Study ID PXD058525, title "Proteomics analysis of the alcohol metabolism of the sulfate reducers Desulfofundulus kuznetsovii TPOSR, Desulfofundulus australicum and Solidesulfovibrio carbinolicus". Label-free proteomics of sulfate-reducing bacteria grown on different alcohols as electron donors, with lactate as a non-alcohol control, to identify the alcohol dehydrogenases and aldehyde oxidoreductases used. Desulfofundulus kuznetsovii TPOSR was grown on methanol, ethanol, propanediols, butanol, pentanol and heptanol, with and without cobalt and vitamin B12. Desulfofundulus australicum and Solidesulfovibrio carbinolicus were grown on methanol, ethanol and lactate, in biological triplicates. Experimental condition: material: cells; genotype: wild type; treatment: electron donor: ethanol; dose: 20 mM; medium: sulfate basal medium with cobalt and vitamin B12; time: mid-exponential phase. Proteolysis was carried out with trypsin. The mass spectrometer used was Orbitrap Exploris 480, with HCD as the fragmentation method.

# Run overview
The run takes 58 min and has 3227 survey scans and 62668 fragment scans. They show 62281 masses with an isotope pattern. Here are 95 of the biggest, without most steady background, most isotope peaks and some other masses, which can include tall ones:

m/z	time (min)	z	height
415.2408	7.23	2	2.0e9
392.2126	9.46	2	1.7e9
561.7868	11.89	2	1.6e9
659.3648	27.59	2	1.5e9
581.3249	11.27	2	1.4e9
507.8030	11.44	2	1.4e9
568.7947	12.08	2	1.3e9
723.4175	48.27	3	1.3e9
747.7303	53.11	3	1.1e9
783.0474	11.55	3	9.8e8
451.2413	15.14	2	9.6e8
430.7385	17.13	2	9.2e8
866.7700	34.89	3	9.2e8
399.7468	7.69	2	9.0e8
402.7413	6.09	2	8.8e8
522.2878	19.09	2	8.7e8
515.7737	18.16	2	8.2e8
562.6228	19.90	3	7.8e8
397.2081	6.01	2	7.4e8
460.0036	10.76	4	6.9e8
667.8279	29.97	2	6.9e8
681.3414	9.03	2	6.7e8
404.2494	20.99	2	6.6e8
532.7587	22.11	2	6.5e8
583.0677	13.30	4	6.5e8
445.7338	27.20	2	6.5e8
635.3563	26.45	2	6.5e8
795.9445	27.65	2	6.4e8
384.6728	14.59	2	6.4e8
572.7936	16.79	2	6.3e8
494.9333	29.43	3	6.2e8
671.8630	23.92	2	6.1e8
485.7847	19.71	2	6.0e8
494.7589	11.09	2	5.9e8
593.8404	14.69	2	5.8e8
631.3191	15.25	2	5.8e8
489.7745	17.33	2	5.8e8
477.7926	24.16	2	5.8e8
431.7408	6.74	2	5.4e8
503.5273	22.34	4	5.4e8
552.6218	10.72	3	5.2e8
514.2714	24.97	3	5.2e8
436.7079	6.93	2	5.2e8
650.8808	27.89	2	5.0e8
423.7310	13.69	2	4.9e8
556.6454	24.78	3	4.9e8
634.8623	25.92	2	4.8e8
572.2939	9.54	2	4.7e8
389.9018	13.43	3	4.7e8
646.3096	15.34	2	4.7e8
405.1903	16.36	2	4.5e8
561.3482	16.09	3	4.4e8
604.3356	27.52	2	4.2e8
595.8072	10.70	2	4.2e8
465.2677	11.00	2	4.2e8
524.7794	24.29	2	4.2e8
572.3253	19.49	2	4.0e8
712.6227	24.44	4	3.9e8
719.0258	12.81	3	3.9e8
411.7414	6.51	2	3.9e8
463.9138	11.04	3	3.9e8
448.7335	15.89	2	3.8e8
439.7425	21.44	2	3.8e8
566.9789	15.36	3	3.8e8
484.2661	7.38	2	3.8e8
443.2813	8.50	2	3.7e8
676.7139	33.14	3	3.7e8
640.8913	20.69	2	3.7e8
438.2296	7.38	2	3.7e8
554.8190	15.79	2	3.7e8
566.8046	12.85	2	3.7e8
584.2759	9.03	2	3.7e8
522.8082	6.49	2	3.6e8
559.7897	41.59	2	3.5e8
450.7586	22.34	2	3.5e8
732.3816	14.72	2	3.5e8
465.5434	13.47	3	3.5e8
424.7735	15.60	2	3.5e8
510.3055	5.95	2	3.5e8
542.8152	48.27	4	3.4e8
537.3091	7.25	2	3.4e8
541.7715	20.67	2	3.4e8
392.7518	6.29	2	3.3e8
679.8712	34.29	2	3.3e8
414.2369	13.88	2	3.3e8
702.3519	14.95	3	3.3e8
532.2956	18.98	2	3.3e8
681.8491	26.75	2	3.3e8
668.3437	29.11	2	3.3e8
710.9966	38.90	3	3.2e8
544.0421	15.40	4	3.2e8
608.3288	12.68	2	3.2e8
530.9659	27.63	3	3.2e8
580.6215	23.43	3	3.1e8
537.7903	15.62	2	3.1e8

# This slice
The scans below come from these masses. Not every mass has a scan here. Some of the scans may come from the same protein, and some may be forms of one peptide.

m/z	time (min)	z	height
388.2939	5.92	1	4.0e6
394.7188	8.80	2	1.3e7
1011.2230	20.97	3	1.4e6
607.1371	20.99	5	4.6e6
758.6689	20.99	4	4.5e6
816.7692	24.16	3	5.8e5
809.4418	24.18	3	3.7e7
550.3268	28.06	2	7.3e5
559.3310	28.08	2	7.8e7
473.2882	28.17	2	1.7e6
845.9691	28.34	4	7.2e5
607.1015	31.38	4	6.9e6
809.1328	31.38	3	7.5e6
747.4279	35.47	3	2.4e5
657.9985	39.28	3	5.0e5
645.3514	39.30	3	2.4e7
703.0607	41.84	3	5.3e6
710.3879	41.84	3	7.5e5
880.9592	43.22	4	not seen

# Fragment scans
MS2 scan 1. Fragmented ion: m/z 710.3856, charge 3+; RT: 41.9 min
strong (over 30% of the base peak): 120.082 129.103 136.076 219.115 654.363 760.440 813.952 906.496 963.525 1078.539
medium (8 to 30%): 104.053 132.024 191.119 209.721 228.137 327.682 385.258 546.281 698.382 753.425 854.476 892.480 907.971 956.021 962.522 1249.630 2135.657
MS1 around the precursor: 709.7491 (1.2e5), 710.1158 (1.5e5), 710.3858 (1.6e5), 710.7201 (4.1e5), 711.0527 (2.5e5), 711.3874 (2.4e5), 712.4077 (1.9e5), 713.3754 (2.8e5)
Proposed peptides:
* AFVGQPAAVVEALTVPGDLPR plus a sodium ion in place of a proton (+21.982 Da), site not determined (40%)
From: Indolepyruvate oxidoreductase subunit IorA (iorA, A0A4P6HRN3, Solidesulfovibrio carbinolicus), if the peptide is right
Fragment matches:
ion	m/z
y6	654.363
y18(2+)	906.496
b2	219.115
y16(2+)	813.952
immonium F	120.082
y7	753.425
y6(2+)	327.682
y19(2+)	956.021
y8	854.476
a2	191.119
y3	385.258

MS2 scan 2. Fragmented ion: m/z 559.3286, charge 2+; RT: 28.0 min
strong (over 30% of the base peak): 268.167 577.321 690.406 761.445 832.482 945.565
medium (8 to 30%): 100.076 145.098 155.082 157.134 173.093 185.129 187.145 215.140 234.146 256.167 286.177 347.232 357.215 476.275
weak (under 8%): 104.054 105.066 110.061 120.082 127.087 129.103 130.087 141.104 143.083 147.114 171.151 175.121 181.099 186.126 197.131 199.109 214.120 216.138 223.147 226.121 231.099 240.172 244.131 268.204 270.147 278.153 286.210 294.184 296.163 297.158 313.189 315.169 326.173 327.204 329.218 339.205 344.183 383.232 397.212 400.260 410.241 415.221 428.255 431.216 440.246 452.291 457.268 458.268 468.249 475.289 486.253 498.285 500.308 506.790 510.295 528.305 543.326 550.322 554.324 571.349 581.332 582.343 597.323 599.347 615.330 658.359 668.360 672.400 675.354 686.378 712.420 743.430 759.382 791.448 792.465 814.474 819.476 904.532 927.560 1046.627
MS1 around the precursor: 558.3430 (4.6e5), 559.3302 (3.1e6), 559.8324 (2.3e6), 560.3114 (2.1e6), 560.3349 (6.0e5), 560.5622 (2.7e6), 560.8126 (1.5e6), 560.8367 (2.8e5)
Proposed peptides:
* ATLAALTELSK (99%)
From: Indolepyruvate oxidoreductase subunit IorA (iorA, A0A4P6HRN3, Solidesulfovibrio carbinolicus)
Fragment matches:
ion	m/z
y8	832.482
y7	761.445
b3-H2O	268.167
y6	690.406
y9	945.565
y5	577.321
a2	145.098
b2	173.093
int. LA	185.129
b3	286.177
int. LA-CO	157.134
b4	357.215
y3	347.232
y2	234.146
int. TL-CO	187.145
y4	476.275
int. TL	215.140
b2-H2O	155.082
int. LAA	256.167
b4-H2O	339.205
int. ALTE	415.221
y1-H2O	129.103
b5-H2O	410.241
y3-H2O	329.218
int. LTE	344.183
b5	428.255
y4-H2O	458.268
y7-H2O	743.430
y1	147.114
int. TL-H2O	197.131
y6-H2O	672.400
y8-H2O	814.474
int. TE	231.099
p-H2O(2+)	550.322
a5	400.260
int. LTE-H2O	326.173
y2-H2O	216.138
y1-NH3	130.087
int. LTEL	457.268
int. TELS	431.216
int. AA	143.083
y9-H2O	927.560

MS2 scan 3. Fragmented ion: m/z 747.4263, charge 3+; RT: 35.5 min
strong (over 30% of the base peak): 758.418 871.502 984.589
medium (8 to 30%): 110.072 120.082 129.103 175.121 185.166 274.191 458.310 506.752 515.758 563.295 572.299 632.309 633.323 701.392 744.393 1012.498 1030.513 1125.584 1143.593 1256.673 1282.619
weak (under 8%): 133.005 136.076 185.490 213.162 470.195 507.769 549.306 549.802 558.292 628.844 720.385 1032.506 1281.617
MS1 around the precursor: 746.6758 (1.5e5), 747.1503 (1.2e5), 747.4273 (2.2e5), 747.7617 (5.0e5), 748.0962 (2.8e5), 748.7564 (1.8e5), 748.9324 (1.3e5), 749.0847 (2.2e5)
Proposed peptides:
* ELLKSEGGDTLLLLGNEAIVR (90%)
From: Indolepyruvate oxidoreductase subunit IorA (iorA, A0A4P6HRN3, Solidesulfovibrio carbinolicus)
Fragment matches:
ion	m/z
y7	758.418
y8	871.502
y9	984.589
b11	1143.593
b10	1030.513
b10-H2O	1012.498
y6	701.392
b10-H2O(2+)	506.752
b11-H2O(2+)	563.295
b12	1256.673
y1	175.121
int. IV-CO	185.166
b11(2+)	572.299
b11-H2O	1125.584
y2	274.191
b10(2+)	515.758
y4	458.310
int. IV	213.162
b12(2+)	628.844

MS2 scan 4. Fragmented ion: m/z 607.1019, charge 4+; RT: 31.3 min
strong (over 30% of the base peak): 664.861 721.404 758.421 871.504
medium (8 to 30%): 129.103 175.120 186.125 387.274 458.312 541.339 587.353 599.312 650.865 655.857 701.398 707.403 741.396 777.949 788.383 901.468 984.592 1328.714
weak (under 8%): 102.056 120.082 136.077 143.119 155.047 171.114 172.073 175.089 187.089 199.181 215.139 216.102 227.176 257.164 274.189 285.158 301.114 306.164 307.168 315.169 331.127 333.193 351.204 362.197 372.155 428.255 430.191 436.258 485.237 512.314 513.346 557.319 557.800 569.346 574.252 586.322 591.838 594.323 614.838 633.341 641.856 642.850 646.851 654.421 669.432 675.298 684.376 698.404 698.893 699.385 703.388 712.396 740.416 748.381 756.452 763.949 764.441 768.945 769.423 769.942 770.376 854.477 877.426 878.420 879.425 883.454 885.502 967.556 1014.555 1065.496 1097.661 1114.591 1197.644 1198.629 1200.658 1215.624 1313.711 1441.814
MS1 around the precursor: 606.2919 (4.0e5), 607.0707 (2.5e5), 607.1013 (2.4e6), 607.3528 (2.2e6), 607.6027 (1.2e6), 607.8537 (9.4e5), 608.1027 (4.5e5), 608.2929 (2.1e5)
Against scan 3, this peptide measures about 185.12 Da heavier. Shared peaks include scan 3's y1, y2, y4, y6, y7, y8 and y9. Moved by the same mass, divided by the ion's charge: that scan's b10 to 1215.624 (b12 here), b11 to 1328.714 (b13 here), b11(2+) to 664.861 (b13(2+) here), b12 to 1441.814 (b14 here), b12(2+) to 721.404 (b14(2+) here).
Proposed peptides:
* GKELLKSEGGDTLLLLGNEAIVR (98%)
From: Indolepyruvate oxidoreductase subunit IorA (iorA, A0A4P6HRN3, Solidesulfovibrio carbinolicus)
Fragment matches:
ion	m/z
y7	758.421
b13(2+)	664.861
b14(2+)	721.404
y8	871.504
y4	458.312
y6	701.398
b13-H2O(2+)	655.857
y7-NH3	741.396
b5	541.339
b15(2+)	777.949
y5	587.353
b12-H2O(2+)	599.312
y9	984.592
y3	387.274
y1	175.120
b2	186.125
b13	1328.714
y8-NH3	854.477
y2	274.189
b12	1215.624
b14-H2O(2+)	712.396
int. LL-CO	199.181
b4	428.255
int. LL	227.176
b11(2+)	557.800
b6	669.432
b3	315.169
y6-NH3	684.376
y8(2+)	436.258
y5-H2O	569.346
b14	1441.814
int. GN	172.073
a5	513.346
b11	1114.591
int. GNEA	372.155
b8	885.502
y6(2+)	351.204
y9-NH3	967.556
b15-NH3(2+)	769.423
y10	1097.661
int. LGN	285.158
int. TL	215.139
int. GNE	301.114
b15-H2O(2+)	768.945
int. LG	171.114
y7-H2O	740.416
int. LG-CO	143.119
immonium E	102.056
y2-NH3	257.164
int. SEGG	331.127

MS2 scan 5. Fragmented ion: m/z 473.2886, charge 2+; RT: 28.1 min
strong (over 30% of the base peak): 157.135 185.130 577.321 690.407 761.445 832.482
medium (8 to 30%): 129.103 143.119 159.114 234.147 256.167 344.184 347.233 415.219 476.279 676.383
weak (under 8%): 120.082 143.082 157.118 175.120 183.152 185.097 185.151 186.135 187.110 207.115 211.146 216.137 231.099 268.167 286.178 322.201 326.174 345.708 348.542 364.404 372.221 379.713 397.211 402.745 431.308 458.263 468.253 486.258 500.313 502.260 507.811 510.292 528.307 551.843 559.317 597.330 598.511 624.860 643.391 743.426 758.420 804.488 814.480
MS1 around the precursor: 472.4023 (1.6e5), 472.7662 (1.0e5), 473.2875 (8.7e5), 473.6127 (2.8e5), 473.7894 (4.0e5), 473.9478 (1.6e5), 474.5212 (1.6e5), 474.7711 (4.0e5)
Relative to scan 2, the neutral mass is about 172.08 Da lighter. Shared peaks include that scan's y2, y3, y4, y5, y6, y7 and y8. Shifted by that mass: scan 2's b4 to 185.130 (b2 here), b5 to 256.167 (b3 here).
Proposed peptides:
* LAALTELSK (99%)
From: Indolepyruvate oxidoreductase subunit IorA (iorA, A0A4P6HRN3, Solidesulfovibrio carbinolicus)
Fragment matches:
ion	m/z
y7	761.445
a2	157.135
b2	185.130
y8	832.482
y5	577.321
y6	690.407
b3	256.167
y3	347.233
y2	234.147
y1-H2O	129.103
int. ALTE	415.219
y4	476.279
int. LTE	344.184
b2 M+1	186.135
y7-H2O(2+)	372.221
y4-H2O	458.263
int. TE	231.099
y5-H2O	559.317
int. LTE-H2O	326.174
y2-H2O	216.137
int. ALT	286.178
y6(2+)	345.708
y8-H2O	814.480
int. AA	143.082
int. ALT-H2O	268.167

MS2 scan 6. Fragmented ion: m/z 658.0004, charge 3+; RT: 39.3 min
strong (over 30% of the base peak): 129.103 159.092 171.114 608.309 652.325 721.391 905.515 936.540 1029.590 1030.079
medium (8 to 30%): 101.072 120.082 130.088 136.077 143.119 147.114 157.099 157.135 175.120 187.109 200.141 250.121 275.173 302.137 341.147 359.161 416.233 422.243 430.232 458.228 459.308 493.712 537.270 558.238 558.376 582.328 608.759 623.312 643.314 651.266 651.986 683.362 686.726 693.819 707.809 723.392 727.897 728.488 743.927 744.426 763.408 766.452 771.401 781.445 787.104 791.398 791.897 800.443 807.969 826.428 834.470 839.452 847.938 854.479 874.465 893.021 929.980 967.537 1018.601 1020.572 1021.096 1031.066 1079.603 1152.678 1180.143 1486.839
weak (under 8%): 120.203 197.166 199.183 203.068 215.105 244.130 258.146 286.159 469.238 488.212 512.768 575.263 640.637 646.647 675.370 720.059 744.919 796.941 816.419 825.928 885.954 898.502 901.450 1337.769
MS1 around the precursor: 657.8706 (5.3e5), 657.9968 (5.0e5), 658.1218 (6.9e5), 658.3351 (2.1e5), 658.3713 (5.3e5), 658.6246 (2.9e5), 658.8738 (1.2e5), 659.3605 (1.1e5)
Proposed peptides:
* NYLTDVLEEEGLVGKVR with a calcium ion in place of two protons (+37.947 Da) (unlocalised) (40%)
From: Indolepyruvate oxidoreductase subunit IorA (iorA, A0A4P6HRN3, Solidesulfovibrio carbinolicus), if the peptide is right
Fragment matches:
ion	m/z
p-NH3(3+)	652.325
a2	250.121
y14(2+) M+1	791.897
y15(2+)	847.938
y4	459.308
y14(2+)	791.398
immonium Y	136.077
y5	558.376
y1	175.120
y7	728.488
y12(2+)	683.362
p-H2O(3+)	651.986
y9(2+)	512.768

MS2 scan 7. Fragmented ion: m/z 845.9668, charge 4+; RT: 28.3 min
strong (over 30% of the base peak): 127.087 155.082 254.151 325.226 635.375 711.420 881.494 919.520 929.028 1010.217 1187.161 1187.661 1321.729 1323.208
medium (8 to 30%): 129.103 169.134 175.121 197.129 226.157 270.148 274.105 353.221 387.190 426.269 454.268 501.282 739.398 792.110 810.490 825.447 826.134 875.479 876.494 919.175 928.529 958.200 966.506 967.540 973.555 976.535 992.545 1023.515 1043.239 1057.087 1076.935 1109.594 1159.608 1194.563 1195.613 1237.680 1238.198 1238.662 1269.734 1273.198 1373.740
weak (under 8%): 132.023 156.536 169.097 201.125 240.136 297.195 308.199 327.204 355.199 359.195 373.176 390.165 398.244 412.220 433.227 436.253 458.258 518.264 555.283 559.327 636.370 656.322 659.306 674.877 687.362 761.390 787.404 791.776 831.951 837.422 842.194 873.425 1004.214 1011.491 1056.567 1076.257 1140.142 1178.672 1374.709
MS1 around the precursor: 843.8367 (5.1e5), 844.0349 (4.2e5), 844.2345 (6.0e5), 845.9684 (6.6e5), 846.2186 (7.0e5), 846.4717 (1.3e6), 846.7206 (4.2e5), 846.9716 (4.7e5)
Proposed peptides:
* GPVVTGDLPATPYEKPFVKDPAKYVPLPASAR (99%)
From: Indolepyruvate oxidoreductase subunit IorA (iorA, A0A4P6HRN3, Solidesulfovibrio carbinolicus)
Fragment matches:
ion	m/z
y7	711.420
y21(2+) M+1	1187.661
b3	254.151
b2	155.082
y24(3+)	881.494
y21(2+)	1187.161
y28(3+)	1010.217
y24(2+)	1321.729
a4	325.226
y12(2+)	635.375
a2	127.087
y17-H2O(2+)	919.520
y17(2+) M+1	929.028
y27(3+)	976.535
int. TGD	274.105
y9	973.555
b4	353.221
y17(2+)	928.529
a3	226.157
y29(3+)	1043.239
y12	1269.734
int. PV-CO	169.134
y5	501.282
y8	810.490
y21(3+) M+1	792.110
b5	454.268
int. PAT	270.148
y25(3+)	919.175
y23(2+)	1273.198
int. TGDL	387.190
b8	739.398
y19(2+)	1057.087
y1	175.121
y22(2+)	1237.680
y22(3+)	825.447
int. PV	197.129
int. PLP	308.199
int. VTGD	373.176
y21(3+)	791.776
int. PYE	390.165
int. PA	169.097
int. VT	201.125
b20(2+)	1056.567
int. EKP	355.199
int. PAKYV	559.327
y30(3+)	1076.257
int. PAK	297.195
b5-H2O	436.253
int. KDPA	412.220
int. PATPYE	659.306
int. PYEK	518.264

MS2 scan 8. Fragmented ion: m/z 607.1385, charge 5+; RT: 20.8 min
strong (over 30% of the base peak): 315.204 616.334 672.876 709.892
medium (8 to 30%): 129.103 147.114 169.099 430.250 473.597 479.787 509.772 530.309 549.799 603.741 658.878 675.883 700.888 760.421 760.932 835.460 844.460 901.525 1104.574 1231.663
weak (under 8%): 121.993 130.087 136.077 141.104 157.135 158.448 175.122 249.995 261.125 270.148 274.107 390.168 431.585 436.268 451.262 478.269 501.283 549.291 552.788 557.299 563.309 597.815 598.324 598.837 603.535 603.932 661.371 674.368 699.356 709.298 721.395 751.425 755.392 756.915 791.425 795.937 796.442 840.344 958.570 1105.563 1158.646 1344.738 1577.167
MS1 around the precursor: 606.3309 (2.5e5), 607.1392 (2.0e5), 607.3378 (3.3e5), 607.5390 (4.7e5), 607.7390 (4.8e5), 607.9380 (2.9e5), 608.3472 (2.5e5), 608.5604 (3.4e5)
Proposed peptides:
* VNHVRGPVVTGDLPATPYEKPFVKDPAK (99%)
From: Indolepyruvate oxidoreductase subunit IorA (iorA, A0A4P6HRN3, Solidesulfovibrio carbinolicus)
Fragment matches:
ion	m/z
b12(2+)	616.334
y12(2+)	709.892
b13(2+)	672.876
y3	315.204
y1-H2O	129.103
y8	901.525
b7	760.421
y12(3+)	473.597
b9(2+)	479.787
int. PA	169.099
b12	1231.663
b8(2+)	430.250
y15(2+)	844.460
y15-H2O(2+)	835.460
b10(2+)	530.309
y1	147.114
y12-H2O(2+)	700.888
p-H2O(5+) M+1	603.741
b14(2+)	721.395
y11(2+)	661.371
y14(2+) M+1	796.442
y15(3+)	563.309
y14(2+)	795.937
b15(2+)	756.915
p-H2O(5+)	603.535
b13	1344.738
int. TGD	274.107
int. PYE	390.168
y10	1158.646
b9	958.570
int. PAT	270.148
int. PA-CO	141.104
y8(2+)	451.262
immonium Y	136.077
int. PY	261.125
y1-NH3	130.087

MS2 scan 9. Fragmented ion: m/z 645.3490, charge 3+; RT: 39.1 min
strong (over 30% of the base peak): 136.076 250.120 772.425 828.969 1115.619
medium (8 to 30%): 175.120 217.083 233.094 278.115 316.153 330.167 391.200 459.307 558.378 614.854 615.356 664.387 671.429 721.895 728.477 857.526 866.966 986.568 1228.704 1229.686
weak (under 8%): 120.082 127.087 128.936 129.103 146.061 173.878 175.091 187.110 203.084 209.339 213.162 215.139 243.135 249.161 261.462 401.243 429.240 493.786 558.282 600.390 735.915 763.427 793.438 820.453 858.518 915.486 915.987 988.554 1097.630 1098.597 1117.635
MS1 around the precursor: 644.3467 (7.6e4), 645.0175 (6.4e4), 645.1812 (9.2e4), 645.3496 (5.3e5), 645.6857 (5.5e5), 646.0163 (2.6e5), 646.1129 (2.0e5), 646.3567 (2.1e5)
Proposed peptides:
* NYLTDVLEEEGLVGKVR (99%)
From: Indolepyruvate oxidoreductase subunit IorA (iorA, A0A4P6HRN3, Solidesulfovibrio carbinolicus)
Fragment matches:
ion	m/z
a2	250.120
y10	1115.619
y14(2+)	772.425
y15(2+)	828.969
immonium Y	136.076
y7	728.477
y9	986.568
y4	459.307
b2	278.115
y11	1228.704
y8	857.526
b3	391.200
int. TDV	316.153
y5	558.378
y11(2+) M+1	615.356
y13(2+)	721.895
y12(2+)	664.387
y11(2+)	614.854
int. LTD	330.167
y1	175.120
int. TD	217.083
int. LT	215.139
int. LTDV	429.240
y14-H2O(2+)	763.427
int. LE	243.135
y15-NH3(2+)	820.453
y9(2+)	493.786
y10-NH3	1098.597
int. VL	213.162

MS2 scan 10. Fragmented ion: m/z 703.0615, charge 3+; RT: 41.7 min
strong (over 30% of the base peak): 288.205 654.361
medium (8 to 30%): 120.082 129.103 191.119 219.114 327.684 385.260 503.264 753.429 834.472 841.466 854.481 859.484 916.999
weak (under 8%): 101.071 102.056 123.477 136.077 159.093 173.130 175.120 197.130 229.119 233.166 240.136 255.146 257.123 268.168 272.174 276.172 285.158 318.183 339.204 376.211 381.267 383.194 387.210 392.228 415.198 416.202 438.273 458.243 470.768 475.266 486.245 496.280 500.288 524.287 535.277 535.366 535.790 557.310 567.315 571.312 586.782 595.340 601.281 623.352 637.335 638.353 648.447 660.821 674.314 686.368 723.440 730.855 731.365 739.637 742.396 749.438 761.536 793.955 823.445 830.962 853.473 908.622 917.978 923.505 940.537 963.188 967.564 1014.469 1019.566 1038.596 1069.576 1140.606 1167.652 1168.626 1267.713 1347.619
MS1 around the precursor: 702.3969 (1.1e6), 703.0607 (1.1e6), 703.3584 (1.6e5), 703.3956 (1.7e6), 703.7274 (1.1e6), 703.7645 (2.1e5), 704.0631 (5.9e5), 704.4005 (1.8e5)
Proposed peptides:
* AFVGQPAAVVEALTVPGDLPR (99%)
From: Indolepyruvate oxidoreductase subunit IorA (iorA, A0A4P6HRN3, Solidesulfovibrio carbinolicus)
Fragment matches:
ion	m/z
y6	654.361
y8	854.481
b2	219.114
y6(2+)	327.684
y7	753.429
y3	385.260
immonium F	120.082
b9	841.466
b5	503.264
a2	191.119
int. PAAVVE	567.315
b3	318.183
y9	967.564
b8	742.396
int. PAAV	339.204
y1	175.120
int. VGQ	285.158
b11	1069.576
y5	557.310
b12	1140.606
y10	1038.596
int. PAAVV	438.273
b10	940.537
y11	1167.652
y2	272.174
int. PAA	240.136
immonium E	102.056
y2-NH3	255.146
y6-NH3	637.335
b10-NH3	923.505
int. PGDL	383.194
b9-H2O	823.445
int. VE	229.119
b5-NH3	486.245
y16-H2O(2+)	793.955
y4	500.288
int. VP	197.130
immonium Q	101.071

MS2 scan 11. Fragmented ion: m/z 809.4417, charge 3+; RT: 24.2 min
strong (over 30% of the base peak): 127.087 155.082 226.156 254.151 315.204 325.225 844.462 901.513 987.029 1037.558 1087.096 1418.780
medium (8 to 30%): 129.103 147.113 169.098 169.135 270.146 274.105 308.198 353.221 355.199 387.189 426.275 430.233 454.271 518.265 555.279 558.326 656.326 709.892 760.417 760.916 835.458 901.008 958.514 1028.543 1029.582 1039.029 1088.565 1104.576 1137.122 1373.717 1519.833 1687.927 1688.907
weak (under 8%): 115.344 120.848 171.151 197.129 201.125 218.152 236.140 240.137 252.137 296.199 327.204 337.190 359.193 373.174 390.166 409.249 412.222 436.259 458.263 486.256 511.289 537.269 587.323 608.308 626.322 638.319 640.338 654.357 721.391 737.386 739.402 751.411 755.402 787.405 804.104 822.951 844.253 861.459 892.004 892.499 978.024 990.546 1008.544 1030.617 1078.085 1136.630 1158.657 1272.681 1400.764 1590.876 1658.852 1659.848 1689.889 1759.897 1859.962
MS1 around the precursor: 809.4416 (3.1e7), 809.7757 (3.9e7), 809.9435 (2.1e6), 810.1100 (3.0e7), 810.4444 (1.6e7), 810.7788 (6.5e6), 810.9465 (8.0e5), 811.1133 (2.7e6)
Compared with scan 8, the neutral mass is about 605.35 Da lighter. Recurring here: scan 8's y1, y3, y8, y10, y12(2+) and y15(2+). Moved by the same mass: scan 8's b9 to 353.221 (b4 here), b12 to 626.322 (b7 here), b13 to 739.402 (b8 here).
Proposed peptides:
* GPVVTGDLPATPYEKPFVKDPAK (99%)
From: Indolepyruvate oxidoreductase subunit IorA (iorA, A0A4P6HRN3, Solidesulfovibrio carbinolicus)
Fragment matches:
ion	m/z
b3	254.151
y15(2+)	844.462
b2	155.082
y19(2+)	1037.558
y3	315.204
y8	901.513
y12	1418.780
y18(2+)	987.029
a4	325.225
a2	127.087
y20(2+)	1087.096
a3	226.156
y16(2+)	901.008
b4	353.221
y12(2+)	709.892
int. TGD	274.105
int. PAT	270.146
b5	454.271
int. PV-CO	169.135
y4	430.233
y15	1687.927
y1-H2O	129.103
int. EKP	355.199
y13(2+) M+1	760.916
y13(2+)	760.417
y21(2+) M+1	1137.122
a5	426.275
int. TGDL	387.189
y13	1519.833
y1	147.113
y15-H2O(2+)	835.458
y5	558.326
y17(2+)	958.514
y19-H2O(2+)	1028.543
int. PA	169.098
int. PYEK	518.265
b8	739.402
y2-NH3	201.125
y21(2+)	1136.630
int. PV	197.129
int. VTGD	373.174
int. EKP-H2O	337.190
b3-H2O	236.140
int. PFVKD	587.323
y14	1590.876
int. PYE	390.166
b5-H2O	436.259
y16-NH3(2+)	892.499
y18-H2O(2+)	978.024
y20-H2O(2+)	1078.085
y13-H2O(2+)	751.411
b7	626.322
y4-H2O	412.222
y10	1158.657
b7-H2O	608.308
y2	218.152
int. PAT-H2O	252.137
b8-H2O	721.391
y12-H2O	1400.764
b11	1008.544
int. PVV	296.199
b6	511.289
b19-NH3(2+)	990.546
y16-H2O(2+)	892.004

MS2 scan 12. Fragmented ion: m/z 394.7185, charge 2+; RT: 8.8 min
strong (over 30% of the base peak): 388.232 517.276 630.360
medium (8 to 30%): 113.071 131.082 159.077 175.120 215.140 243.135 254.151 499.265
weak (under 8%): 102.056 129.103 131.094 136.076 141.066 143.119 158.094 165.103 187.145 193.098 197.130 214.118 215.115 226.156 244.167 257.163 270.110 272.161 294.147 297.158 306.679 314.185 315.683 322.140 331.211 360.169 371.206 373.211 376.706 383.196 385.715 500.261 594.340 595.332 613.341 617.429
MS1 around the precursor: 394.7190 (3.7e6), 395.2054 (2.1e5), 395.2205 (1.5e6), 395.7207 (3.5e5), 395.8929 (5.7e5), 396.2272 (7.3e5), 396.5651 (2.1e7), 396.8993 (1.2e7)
Proposed peptides:
* GTLEGGVR (99%)
From: Indolepyruvate oxidoreductase subunit IorA (iorA, A0A4P6HRN3, Solidesulfovibrio carbinolicus)
Fragment matches:
ion	m/z
y5	517.276
y4	388.232
y6	630.360
b3-H2O	254.151
a2	131.082
b2	159.077
int. TL	215.140
y5-H2O	499.265
y1	175.120
int. LE	243.135
int. TL-CO	187.145
b2-H2O	141.066
y4-NH3	371.206
y3	331.211
p-H2O(2+)	385.715
y6(2+)	315.683
y1-NH3	158.094
immonium E	102.056
y3-NH3	314.185
int. TL-H2O	197.130
y2-NH3	257.163
b3	272.161
b4-H2O	383.196
y6-H2O(2+)	306.679
int. GGV	214.118
a3	244.167

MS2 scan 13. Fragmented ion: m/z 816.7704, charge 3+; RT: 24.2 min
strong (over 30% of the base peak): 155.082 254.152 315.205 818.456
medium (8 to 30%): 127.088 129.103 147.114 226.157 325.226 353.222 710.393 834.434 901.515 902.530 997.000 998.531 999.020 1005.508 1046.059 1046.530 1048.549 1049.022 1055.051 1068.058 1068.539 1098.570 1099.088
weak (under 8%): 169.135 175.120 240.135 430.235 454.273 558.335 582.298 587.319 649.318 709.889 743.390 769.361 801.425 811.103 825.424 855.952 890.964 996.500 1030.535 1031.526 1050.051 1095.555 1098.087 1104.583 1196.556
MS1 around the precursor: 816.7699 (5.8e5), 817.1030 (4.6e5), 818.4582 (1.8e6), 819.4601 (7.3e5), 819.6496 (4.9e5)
Proposed peptides:
* GPVVTGDLPATPYEKPFVKDPAK plus a sodium ion in place of a proton (+21.982 Da), site not determined (40%)
From: Indolepyruvate oxidoreductase subunit IorA (iorA, A0A4P6HRN3, Solidesulfovibrio carbinolicus), if the peptide is right
Fragment matches:
ion	m/z
y3	315.205
b3	254.152
b2	155.082
y8	901.515
y1-H2O	129.103
a2	127.088
a4	325.226
b4	353.222
y19(2+)	1048.549
a3	226.157
y1	147.114
b11	1030.535
y20(2+)	1098.087
p-NH3(3+)	811.103
y12(2+)	709.889
y5	558.335
b8-H2O	743.390
b5	454.273
y4	430.235

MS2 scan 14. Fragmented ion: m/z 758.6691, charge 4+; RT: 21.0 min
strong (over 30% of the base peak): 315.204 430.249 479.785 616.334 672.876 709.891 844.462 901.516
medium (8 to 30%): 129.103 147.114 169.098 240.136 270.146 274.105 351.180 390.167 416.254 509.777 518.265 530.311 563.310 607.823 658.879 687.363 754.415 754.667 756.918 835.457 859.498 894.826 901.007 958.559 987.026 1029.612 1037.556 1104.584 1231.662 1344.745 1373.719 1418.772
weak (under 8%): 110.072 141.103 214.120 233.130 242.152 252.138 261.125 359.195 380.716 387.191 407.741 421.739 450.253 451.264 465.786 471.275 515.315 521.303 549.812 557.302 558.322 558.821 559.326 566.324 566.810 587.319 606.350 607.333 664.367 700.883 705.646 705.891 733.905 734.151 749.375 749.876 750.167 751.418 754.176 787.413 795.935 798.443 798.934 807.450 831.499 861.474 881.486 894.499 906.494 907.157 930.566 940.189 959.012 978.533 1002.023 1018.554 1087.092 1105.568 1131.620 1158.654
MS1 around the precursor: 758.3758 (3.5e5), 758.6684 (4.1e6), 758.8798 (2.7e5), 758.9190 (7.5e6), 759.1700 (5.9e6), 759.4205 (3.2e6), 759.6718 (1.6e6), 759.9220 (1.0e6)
The same neutral mass as scan 8, at another charge and at about the same time. Recurring here: that scan's y3, y8, y8(2+), y10, y12(2+), y14(2+), y15(2+) and y15(3+).
Proposed peptides:
* VNHVRGPVVTGDLPATPYEKPFVKDPAK (99%)
From: Indolepyruvate oxidoreductase subunit IorA (iorA, A0A4P6HRN3, Solidesulfovibrio carbinolicus)
Fragment matches:
ion	m/z
y15(2+)	844.462
b12(2+)	616.334
y3	315.204
y8	901.516
b8(2+)	430.249
b13(2+)	672.876
y12(2+)	709.891
b9(2+)	479.785
b12	1231.662
b9	958.559
y1-H2O	129.103
y19(2+)	1037.556
y12	1418.772
y18(2+)	987.026
b13	1344.745
int. PAT	270.146
b10(2+)	530.311
int. PA	169.098
b8	859.498
y15(3+)	563.310
int. TGD	274.105
p-NH3(4+) M+1	754.667
b12-NH3(2+)	607.823
int. PYE	390.167
y25(3+) M+1	894.826
p-NH3(4+)	754.415
y15-H2O(2+)	835.457
y1	147.114
b3	351.180
y16(2+)	901.007
y9	1029.612
b15(2+)	756.918
int. PYEK	518.265
b13-NH3(2+)	664.367
b10-H2O(2+)	521.303
b16(2+)	807.450
b16-NH3(2+)	798.934
y26(3+)	940.189
p-H2O(4+)	754.176
y14(2+)	795.935
b11(2+) M+1	559.326
b7(2+)	380.716
y27(4+) M+1	734.151
y8(2+)	451.264
y13-H2O(2+)	751.418
y12-H2O(2+)	700.883
y14-NH3(2+)	787.413
y25(3+)	894.499
y20(2+)	1087.092
int. PFVKD	587.319
int. PAT-H2O	252.138
b2	214.120
y10	1158.654
b11(2+)	558.821
y24(3+)	861.474
b16-H2O(2+)	798.443
b4	450.253
y5	558.322
y27(4+)	733.905
int. PA-CO	141.103
b8-NH3(2+)	421.739
a8	831.499
y9(2+)	515.315
b9-NH3(2+)	471.275
int. PY-CO	233.130
b19(2+)	1002.023
b12-H2O(2+)	607.333
int. PY	261.125
b11-H2O(2+)	549.812
a9	930.566
b5	606.350
immonium H	110.072
b25(3+)	906.494
int. TGDL	387.191

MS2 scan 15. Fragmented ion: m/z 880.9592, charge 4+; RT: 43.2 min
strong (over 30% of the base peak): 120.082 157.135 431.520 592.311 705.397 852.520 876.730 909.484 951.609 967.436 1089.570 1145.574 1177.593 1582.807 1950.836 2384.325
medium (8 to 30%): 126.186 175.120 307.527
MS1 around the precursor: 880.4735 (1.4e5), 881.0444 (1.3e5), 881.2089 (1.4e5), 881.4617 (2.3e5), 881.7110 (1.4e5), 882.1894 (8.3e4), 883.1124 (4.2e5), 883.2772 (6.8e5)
Proposed peptides:
* LRAILDGLVAEADASPYNVESGAGELGFISSGVSR (60%)
From: Indolepyruvate oxidoreductase subunit IorA (iorA, A0A4P6HRN3, Solidesulfovibrio carbinolicus), if the peptide is right
Fragment matches:
ion	m/z
y6	592.311
y9	909.484
immonium F	120.082
b9	951.609
b8	852.520
y7	705.397
y1	175.120

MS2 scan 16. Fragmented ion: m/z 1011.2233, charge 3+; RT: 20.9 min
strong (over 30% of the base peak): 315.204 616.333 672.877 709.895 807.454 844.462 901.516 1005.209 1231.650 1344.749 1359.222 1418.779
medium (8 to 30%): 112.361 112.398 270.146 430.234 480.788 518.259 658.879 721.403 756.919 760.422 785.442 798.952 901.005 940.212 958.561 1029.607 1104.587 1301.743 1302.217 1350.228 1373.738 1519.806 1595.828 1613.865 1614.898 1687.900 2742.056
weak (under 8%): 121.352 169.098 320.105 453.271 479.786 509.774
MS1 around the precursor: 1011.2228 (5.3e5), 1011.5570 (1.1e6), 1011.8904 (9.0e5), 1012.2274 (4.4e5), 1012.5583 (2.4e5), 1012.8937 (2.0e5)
Same neutral mass as scan 14, at another charge and at about the same time. Shared peaks include that scan's b16(2+), y3, y8, y9, y12, y12(2+), y15(2+) and y16(2+).
Proposed peptides:
* VNHVRGPVVTGDLPATPYEKPFVKDPAK (90%)
From: Indolepyruvate oxidoreductase subunit IorA (iorA, A0A4P6HRN3, Solidesulfovibrio carbinolicus)
Fragment matches:
ion	m/z
b12(2+)	616.333
b13	1344.749
b13(2+)	672.877
y15(2+)	844.462
y12(2+)	709.895
y3	315.204
y12	1418.779
b12	1231.650
y8	901.516
b25(2+)	1359.222
b16(2+)	807.454
p-H2O(3+)	1005.209
b14(2+)	721.403
b15(2+)	756.919
y4	430.234
y15	1687.900
y16(2+)	901.005
b16	1613.865
b7	760.422
b9	958.561
y13	1519.806
int. PAT	270.146
b25-H2O(2+)	1350.228
y9	1029.607
b9(2+)	479.786
int. PA	169.098

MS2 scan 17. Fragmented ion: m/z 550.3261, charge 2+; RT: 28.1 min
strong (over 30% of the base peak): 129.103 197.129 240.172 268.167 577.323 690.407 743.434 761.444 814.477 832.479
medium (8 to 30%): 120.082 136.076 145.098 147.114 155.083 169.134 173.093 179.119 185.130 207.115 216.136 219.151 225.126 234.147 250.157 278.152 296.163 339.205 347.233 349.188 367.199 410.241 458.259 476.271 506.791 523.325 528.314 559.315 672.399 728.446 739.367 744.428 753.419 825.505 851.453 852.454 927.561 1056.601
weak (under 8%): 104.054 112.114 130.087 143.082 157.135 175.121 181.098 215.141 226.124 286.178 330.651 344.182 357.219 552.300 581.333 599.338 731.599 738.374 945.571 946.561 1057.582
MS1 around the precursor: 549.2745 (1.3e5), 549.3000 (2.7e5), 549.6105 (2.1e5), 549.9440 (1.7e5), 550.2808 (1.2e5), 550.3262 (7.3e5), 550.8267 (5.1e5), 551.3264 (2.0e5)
Compared with scan 2, this peptide measures about 18.01 Da lighter. Recurring here: scan 2's y2, y3, y4, y5, y6, y7, y8 and y9. Moved by the same mass: scan 2's b2 to 155.083, b3 to 268.167, b4 to 339.205, b5 to 410.241.
Proposed peptides:
* AT[Dehydrated]LAALTELSK (65%)
From: Indolepyruvate oxidoreductase subunit IorA (iorA, A0A4P6HRN3, Solidesulfovibrio carbinolicus), if the peptide is right
Fragment matches:
ion	m/z
y8	832.479
y7	761.444
b3	268.167
y6	690.407
a3	240.172
int. T[Dehydrated]L	197.129
y7-H2O	743.434
y5	577.323
y8-H2O	814.477
y1-H2O	129.103
b4	339.205
y6-H2O	672.399
y2	234.147
y3	347.233
int. LA	185.130
y1	147.114
y2-H2O	216.136
b2	155.083
y4	476.271
y5-H2O	559.315
b8	753.419
b6	523.325
y9-H2O	927.561
int. T[Dehydrated]L-CO	169.134
b5	410.241
b3-H2O	250.157
int. T[Dehydrated]L-H2O	179.119
y4-H2O	458.259
y7-NH3	744.428
int. LA-CO	157.135
int. AA	143.082
y1-NH3	130.087
int. LT	215.141
int. ALT	286.178
y9	945.571
int. LTE	344.182

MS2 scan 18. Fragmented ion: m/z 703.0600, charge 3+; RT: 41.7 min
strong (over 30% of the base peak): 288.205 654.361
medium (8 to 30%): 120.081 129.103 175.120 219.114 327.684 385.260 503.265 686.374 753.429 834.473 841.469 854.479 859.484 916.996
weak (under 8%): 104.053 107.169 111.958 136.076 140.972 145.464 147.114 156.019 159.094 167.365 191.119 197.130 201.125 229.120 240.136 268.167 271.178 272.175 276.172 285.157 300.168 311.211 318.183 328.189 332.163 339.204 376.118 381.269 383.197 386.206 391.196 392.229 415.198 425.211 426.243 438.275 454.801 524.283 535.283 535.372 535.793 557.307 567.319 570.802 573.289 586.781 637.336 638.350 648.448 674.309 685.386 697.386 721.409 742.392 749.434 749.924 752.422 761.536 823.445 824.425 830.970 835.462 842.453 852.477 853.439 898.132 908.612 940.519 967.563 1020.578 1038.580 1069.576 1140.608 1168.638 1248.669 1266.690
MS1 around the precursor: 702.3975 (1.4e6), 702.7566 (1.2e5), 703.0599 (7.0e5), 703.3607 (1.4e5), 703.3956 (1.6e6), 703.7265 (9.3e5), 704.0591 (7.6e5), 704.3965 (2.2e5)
The same precursor as scan 10 and at about the same time. Recurring here: that scan's y2, y3, y5, y6, y6(2+), y7, y8 and y9.
Proposed peptides:
* AFVGQPAAVVEALTVPGDLPR (99%)
From: Indolepyruvate oxidoreductase subunit IorA (iorA, A0A4P6HRN3, Solidesulfovibrio carbinolicus)
Fragment matches:
ion	m/z
y6	654.361
y8	854.479
b2	219.114
y3	385.260
immonium F	120.081
y6(2+)	327.684
y7	753.429
y1	175.120
b9	841.469
b5	503.265
a2	191.119
int. PAAV	339.204
int. VGQ	285.157
y9	967.563
y5	557.307
b8	742.392
int. PAAVVE	567.319
int. VE	229.120
b11	1069.576
b10	940.519
int. VVE	328.189
b3	318.183
b12	1140.608
y2	272.175
b3-H2O	300.168
int. VP	197.130
b9-H2O	823.445
y6-NH3	637.336
int. PGDL	383.197
p-NH3(3+)	697.386
int. PAA	240.136
int. TV	201.125
y10-H2O	1020.578
int. PAAVV	438.275
b9-NH3	824.425

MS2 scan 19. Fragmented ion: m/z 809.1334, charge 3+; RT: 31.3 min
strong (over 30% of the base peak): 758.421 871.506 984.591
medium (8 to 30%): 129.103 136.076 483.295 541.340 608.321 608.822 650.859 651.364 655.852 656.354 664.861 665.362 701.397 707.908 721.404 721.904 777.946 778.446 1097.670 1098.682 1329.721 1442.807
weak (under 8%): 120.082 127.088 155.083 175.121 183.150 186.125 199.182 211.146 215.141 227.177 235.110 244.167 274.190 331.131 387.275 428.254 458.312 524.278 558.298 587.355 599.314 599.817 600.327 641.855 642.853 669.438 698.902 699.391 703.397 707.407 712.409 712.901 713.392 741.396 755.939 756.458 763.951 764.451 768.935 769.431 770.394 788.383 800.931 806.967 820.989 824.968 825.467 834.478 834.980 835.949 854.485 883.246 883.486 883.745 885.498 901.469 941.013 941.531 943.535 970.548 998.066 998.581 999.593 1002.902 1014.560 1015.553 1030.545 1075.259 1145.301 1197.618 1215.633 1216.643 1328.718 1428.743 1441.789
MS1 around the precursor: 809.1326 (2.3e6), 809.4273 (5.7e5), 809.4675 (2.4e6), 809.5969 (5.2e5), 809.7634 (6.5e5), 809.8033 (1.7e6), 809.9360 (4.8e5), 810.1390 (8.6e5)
Same neutral mass as scan 4, at another charge and at about the same time. Recurring here: scan 4's y3, y4, y5, y6, y7, y8, y9 and y10.
Proposed peptides:
* GKELLKSEGGDTLLLLGNEAIVR (99%)
From: Indolepyruvate oxidoreductase subunit IorA (iorA, A0A4P6HRN3, Solidesulfovibrio carbinolicus)
Fragment matches:
ion	m/z
y7	758.421
y8	871.506
y9	984.591
b14(2+) M+1	721.904
b14(2+)	721.404
b13(2+)	664.861
y6	701.397
b5	541.340
y10 M+1	1098.682
b12(2+) M+1	608.822
y10	1097.670
b13-NH3(2+)	656.354
b12(2+)	608.321
b15(2+)	777.946
b13-H2O(2+)	655.852
b13 M+1	1329.721
b12-H2O(2+) M+1	599.817
b12-H2O(2+)	599.314
y4	458.312
b4	428.254
int. LL-CO	199.182
y1	175.121
b13	1328.718
b2	186.125
int. LL	227.177
b12 M+1	1216.643
y7-NH3	741.396
y2	274.190
b12	1215.633
b15-NH3(2+)	769.431
b14	1441.789
y5	587.355
y3	387.275
b6	669.438
int. TL	215.141
b15-H2O(2+)	768.935
b12-H2O	1197.618
y8-NH3	854.485

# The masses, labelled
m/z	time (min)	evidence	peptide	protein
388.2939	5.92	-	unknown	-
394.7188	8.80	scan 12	GTLEGGVR	iorA
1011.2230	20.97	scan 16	VNHVRGPVVTGDLPATPYEKPFVKDPAK	iorA
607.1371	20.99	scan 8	VNHVRGPVVTGDLPATPYEKPFVKDPAK	iorA
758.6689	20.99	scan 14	VNHVRGPVVTGDLPATPYEKPFVKDPAK	iorA
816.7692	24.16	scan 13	GPVVTGDLPATPYEKPFVKDPAK with a sodium ion in place of a proton (+21.982 Da) (unlocalised) (only a guess)	iorA, if the peptide is right
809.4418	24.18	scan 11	GPVVTGDLPATPYEKPFVKDPAK	iorA
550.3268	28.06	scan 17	AT[Dehydrated]LAALTELSK (uncertain)	iorA, if the peptide is right
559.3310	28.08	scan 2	ATLAALTELSK	iorA
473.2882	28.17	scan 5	LAALTELSK	iorA
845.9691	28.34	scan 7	GPVVTGDLPATPYEKPFVKDPAKYVPLPASAR	iorA
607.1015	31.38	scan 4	GKELLKSEGGDTLLLLGNEAIVR	iorA
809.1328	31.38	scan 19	GKELLKSEGGDTLLLLGNEAIVR	iorA
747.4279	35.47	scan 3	ELLKSEGGDTLLLLGNEAIVR	iorA
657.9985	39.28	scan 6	NYLTDVLEEEGLVGKVR + a calcium ion in place of two protons (+37.947 Da) (site open) (only a guess)	iorA, if the peptide is right
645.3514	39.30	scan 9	NYLTDVLEEEGLVGKVR	iorA
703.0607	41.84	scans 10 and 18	AFVGQPAAVVEALTVPGDLPR	iorA
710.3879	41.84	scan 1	AFVGQPAAVVEALTVPGDLPR, carrying a sodium ion in place of a proton (+21.982 Da) at an undetermined site (only a guess)	iorA, if the peptide is right
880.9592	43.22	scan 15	LRAILDGLVAEADASPYNVESGAGELGFISSGVSR (uncertain)	iorA, if the peptide is right

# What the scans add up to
- Scans 2, 3, 4, 5, 7, 8, 9, 10, 11, 12, 14, 16, 18 and 19: 10 peptides of Indolepyruvate oxidoreductase subunit IorA (iorA, A0A4P6HRN3, Solidesulfovibrio carbinolicus). These scans cover residues 2-32, 176-212, 253-269, 345-365 and 518-528 of its 613 residues. Scans 1, 6, 13, 15 and 17 may belong here too.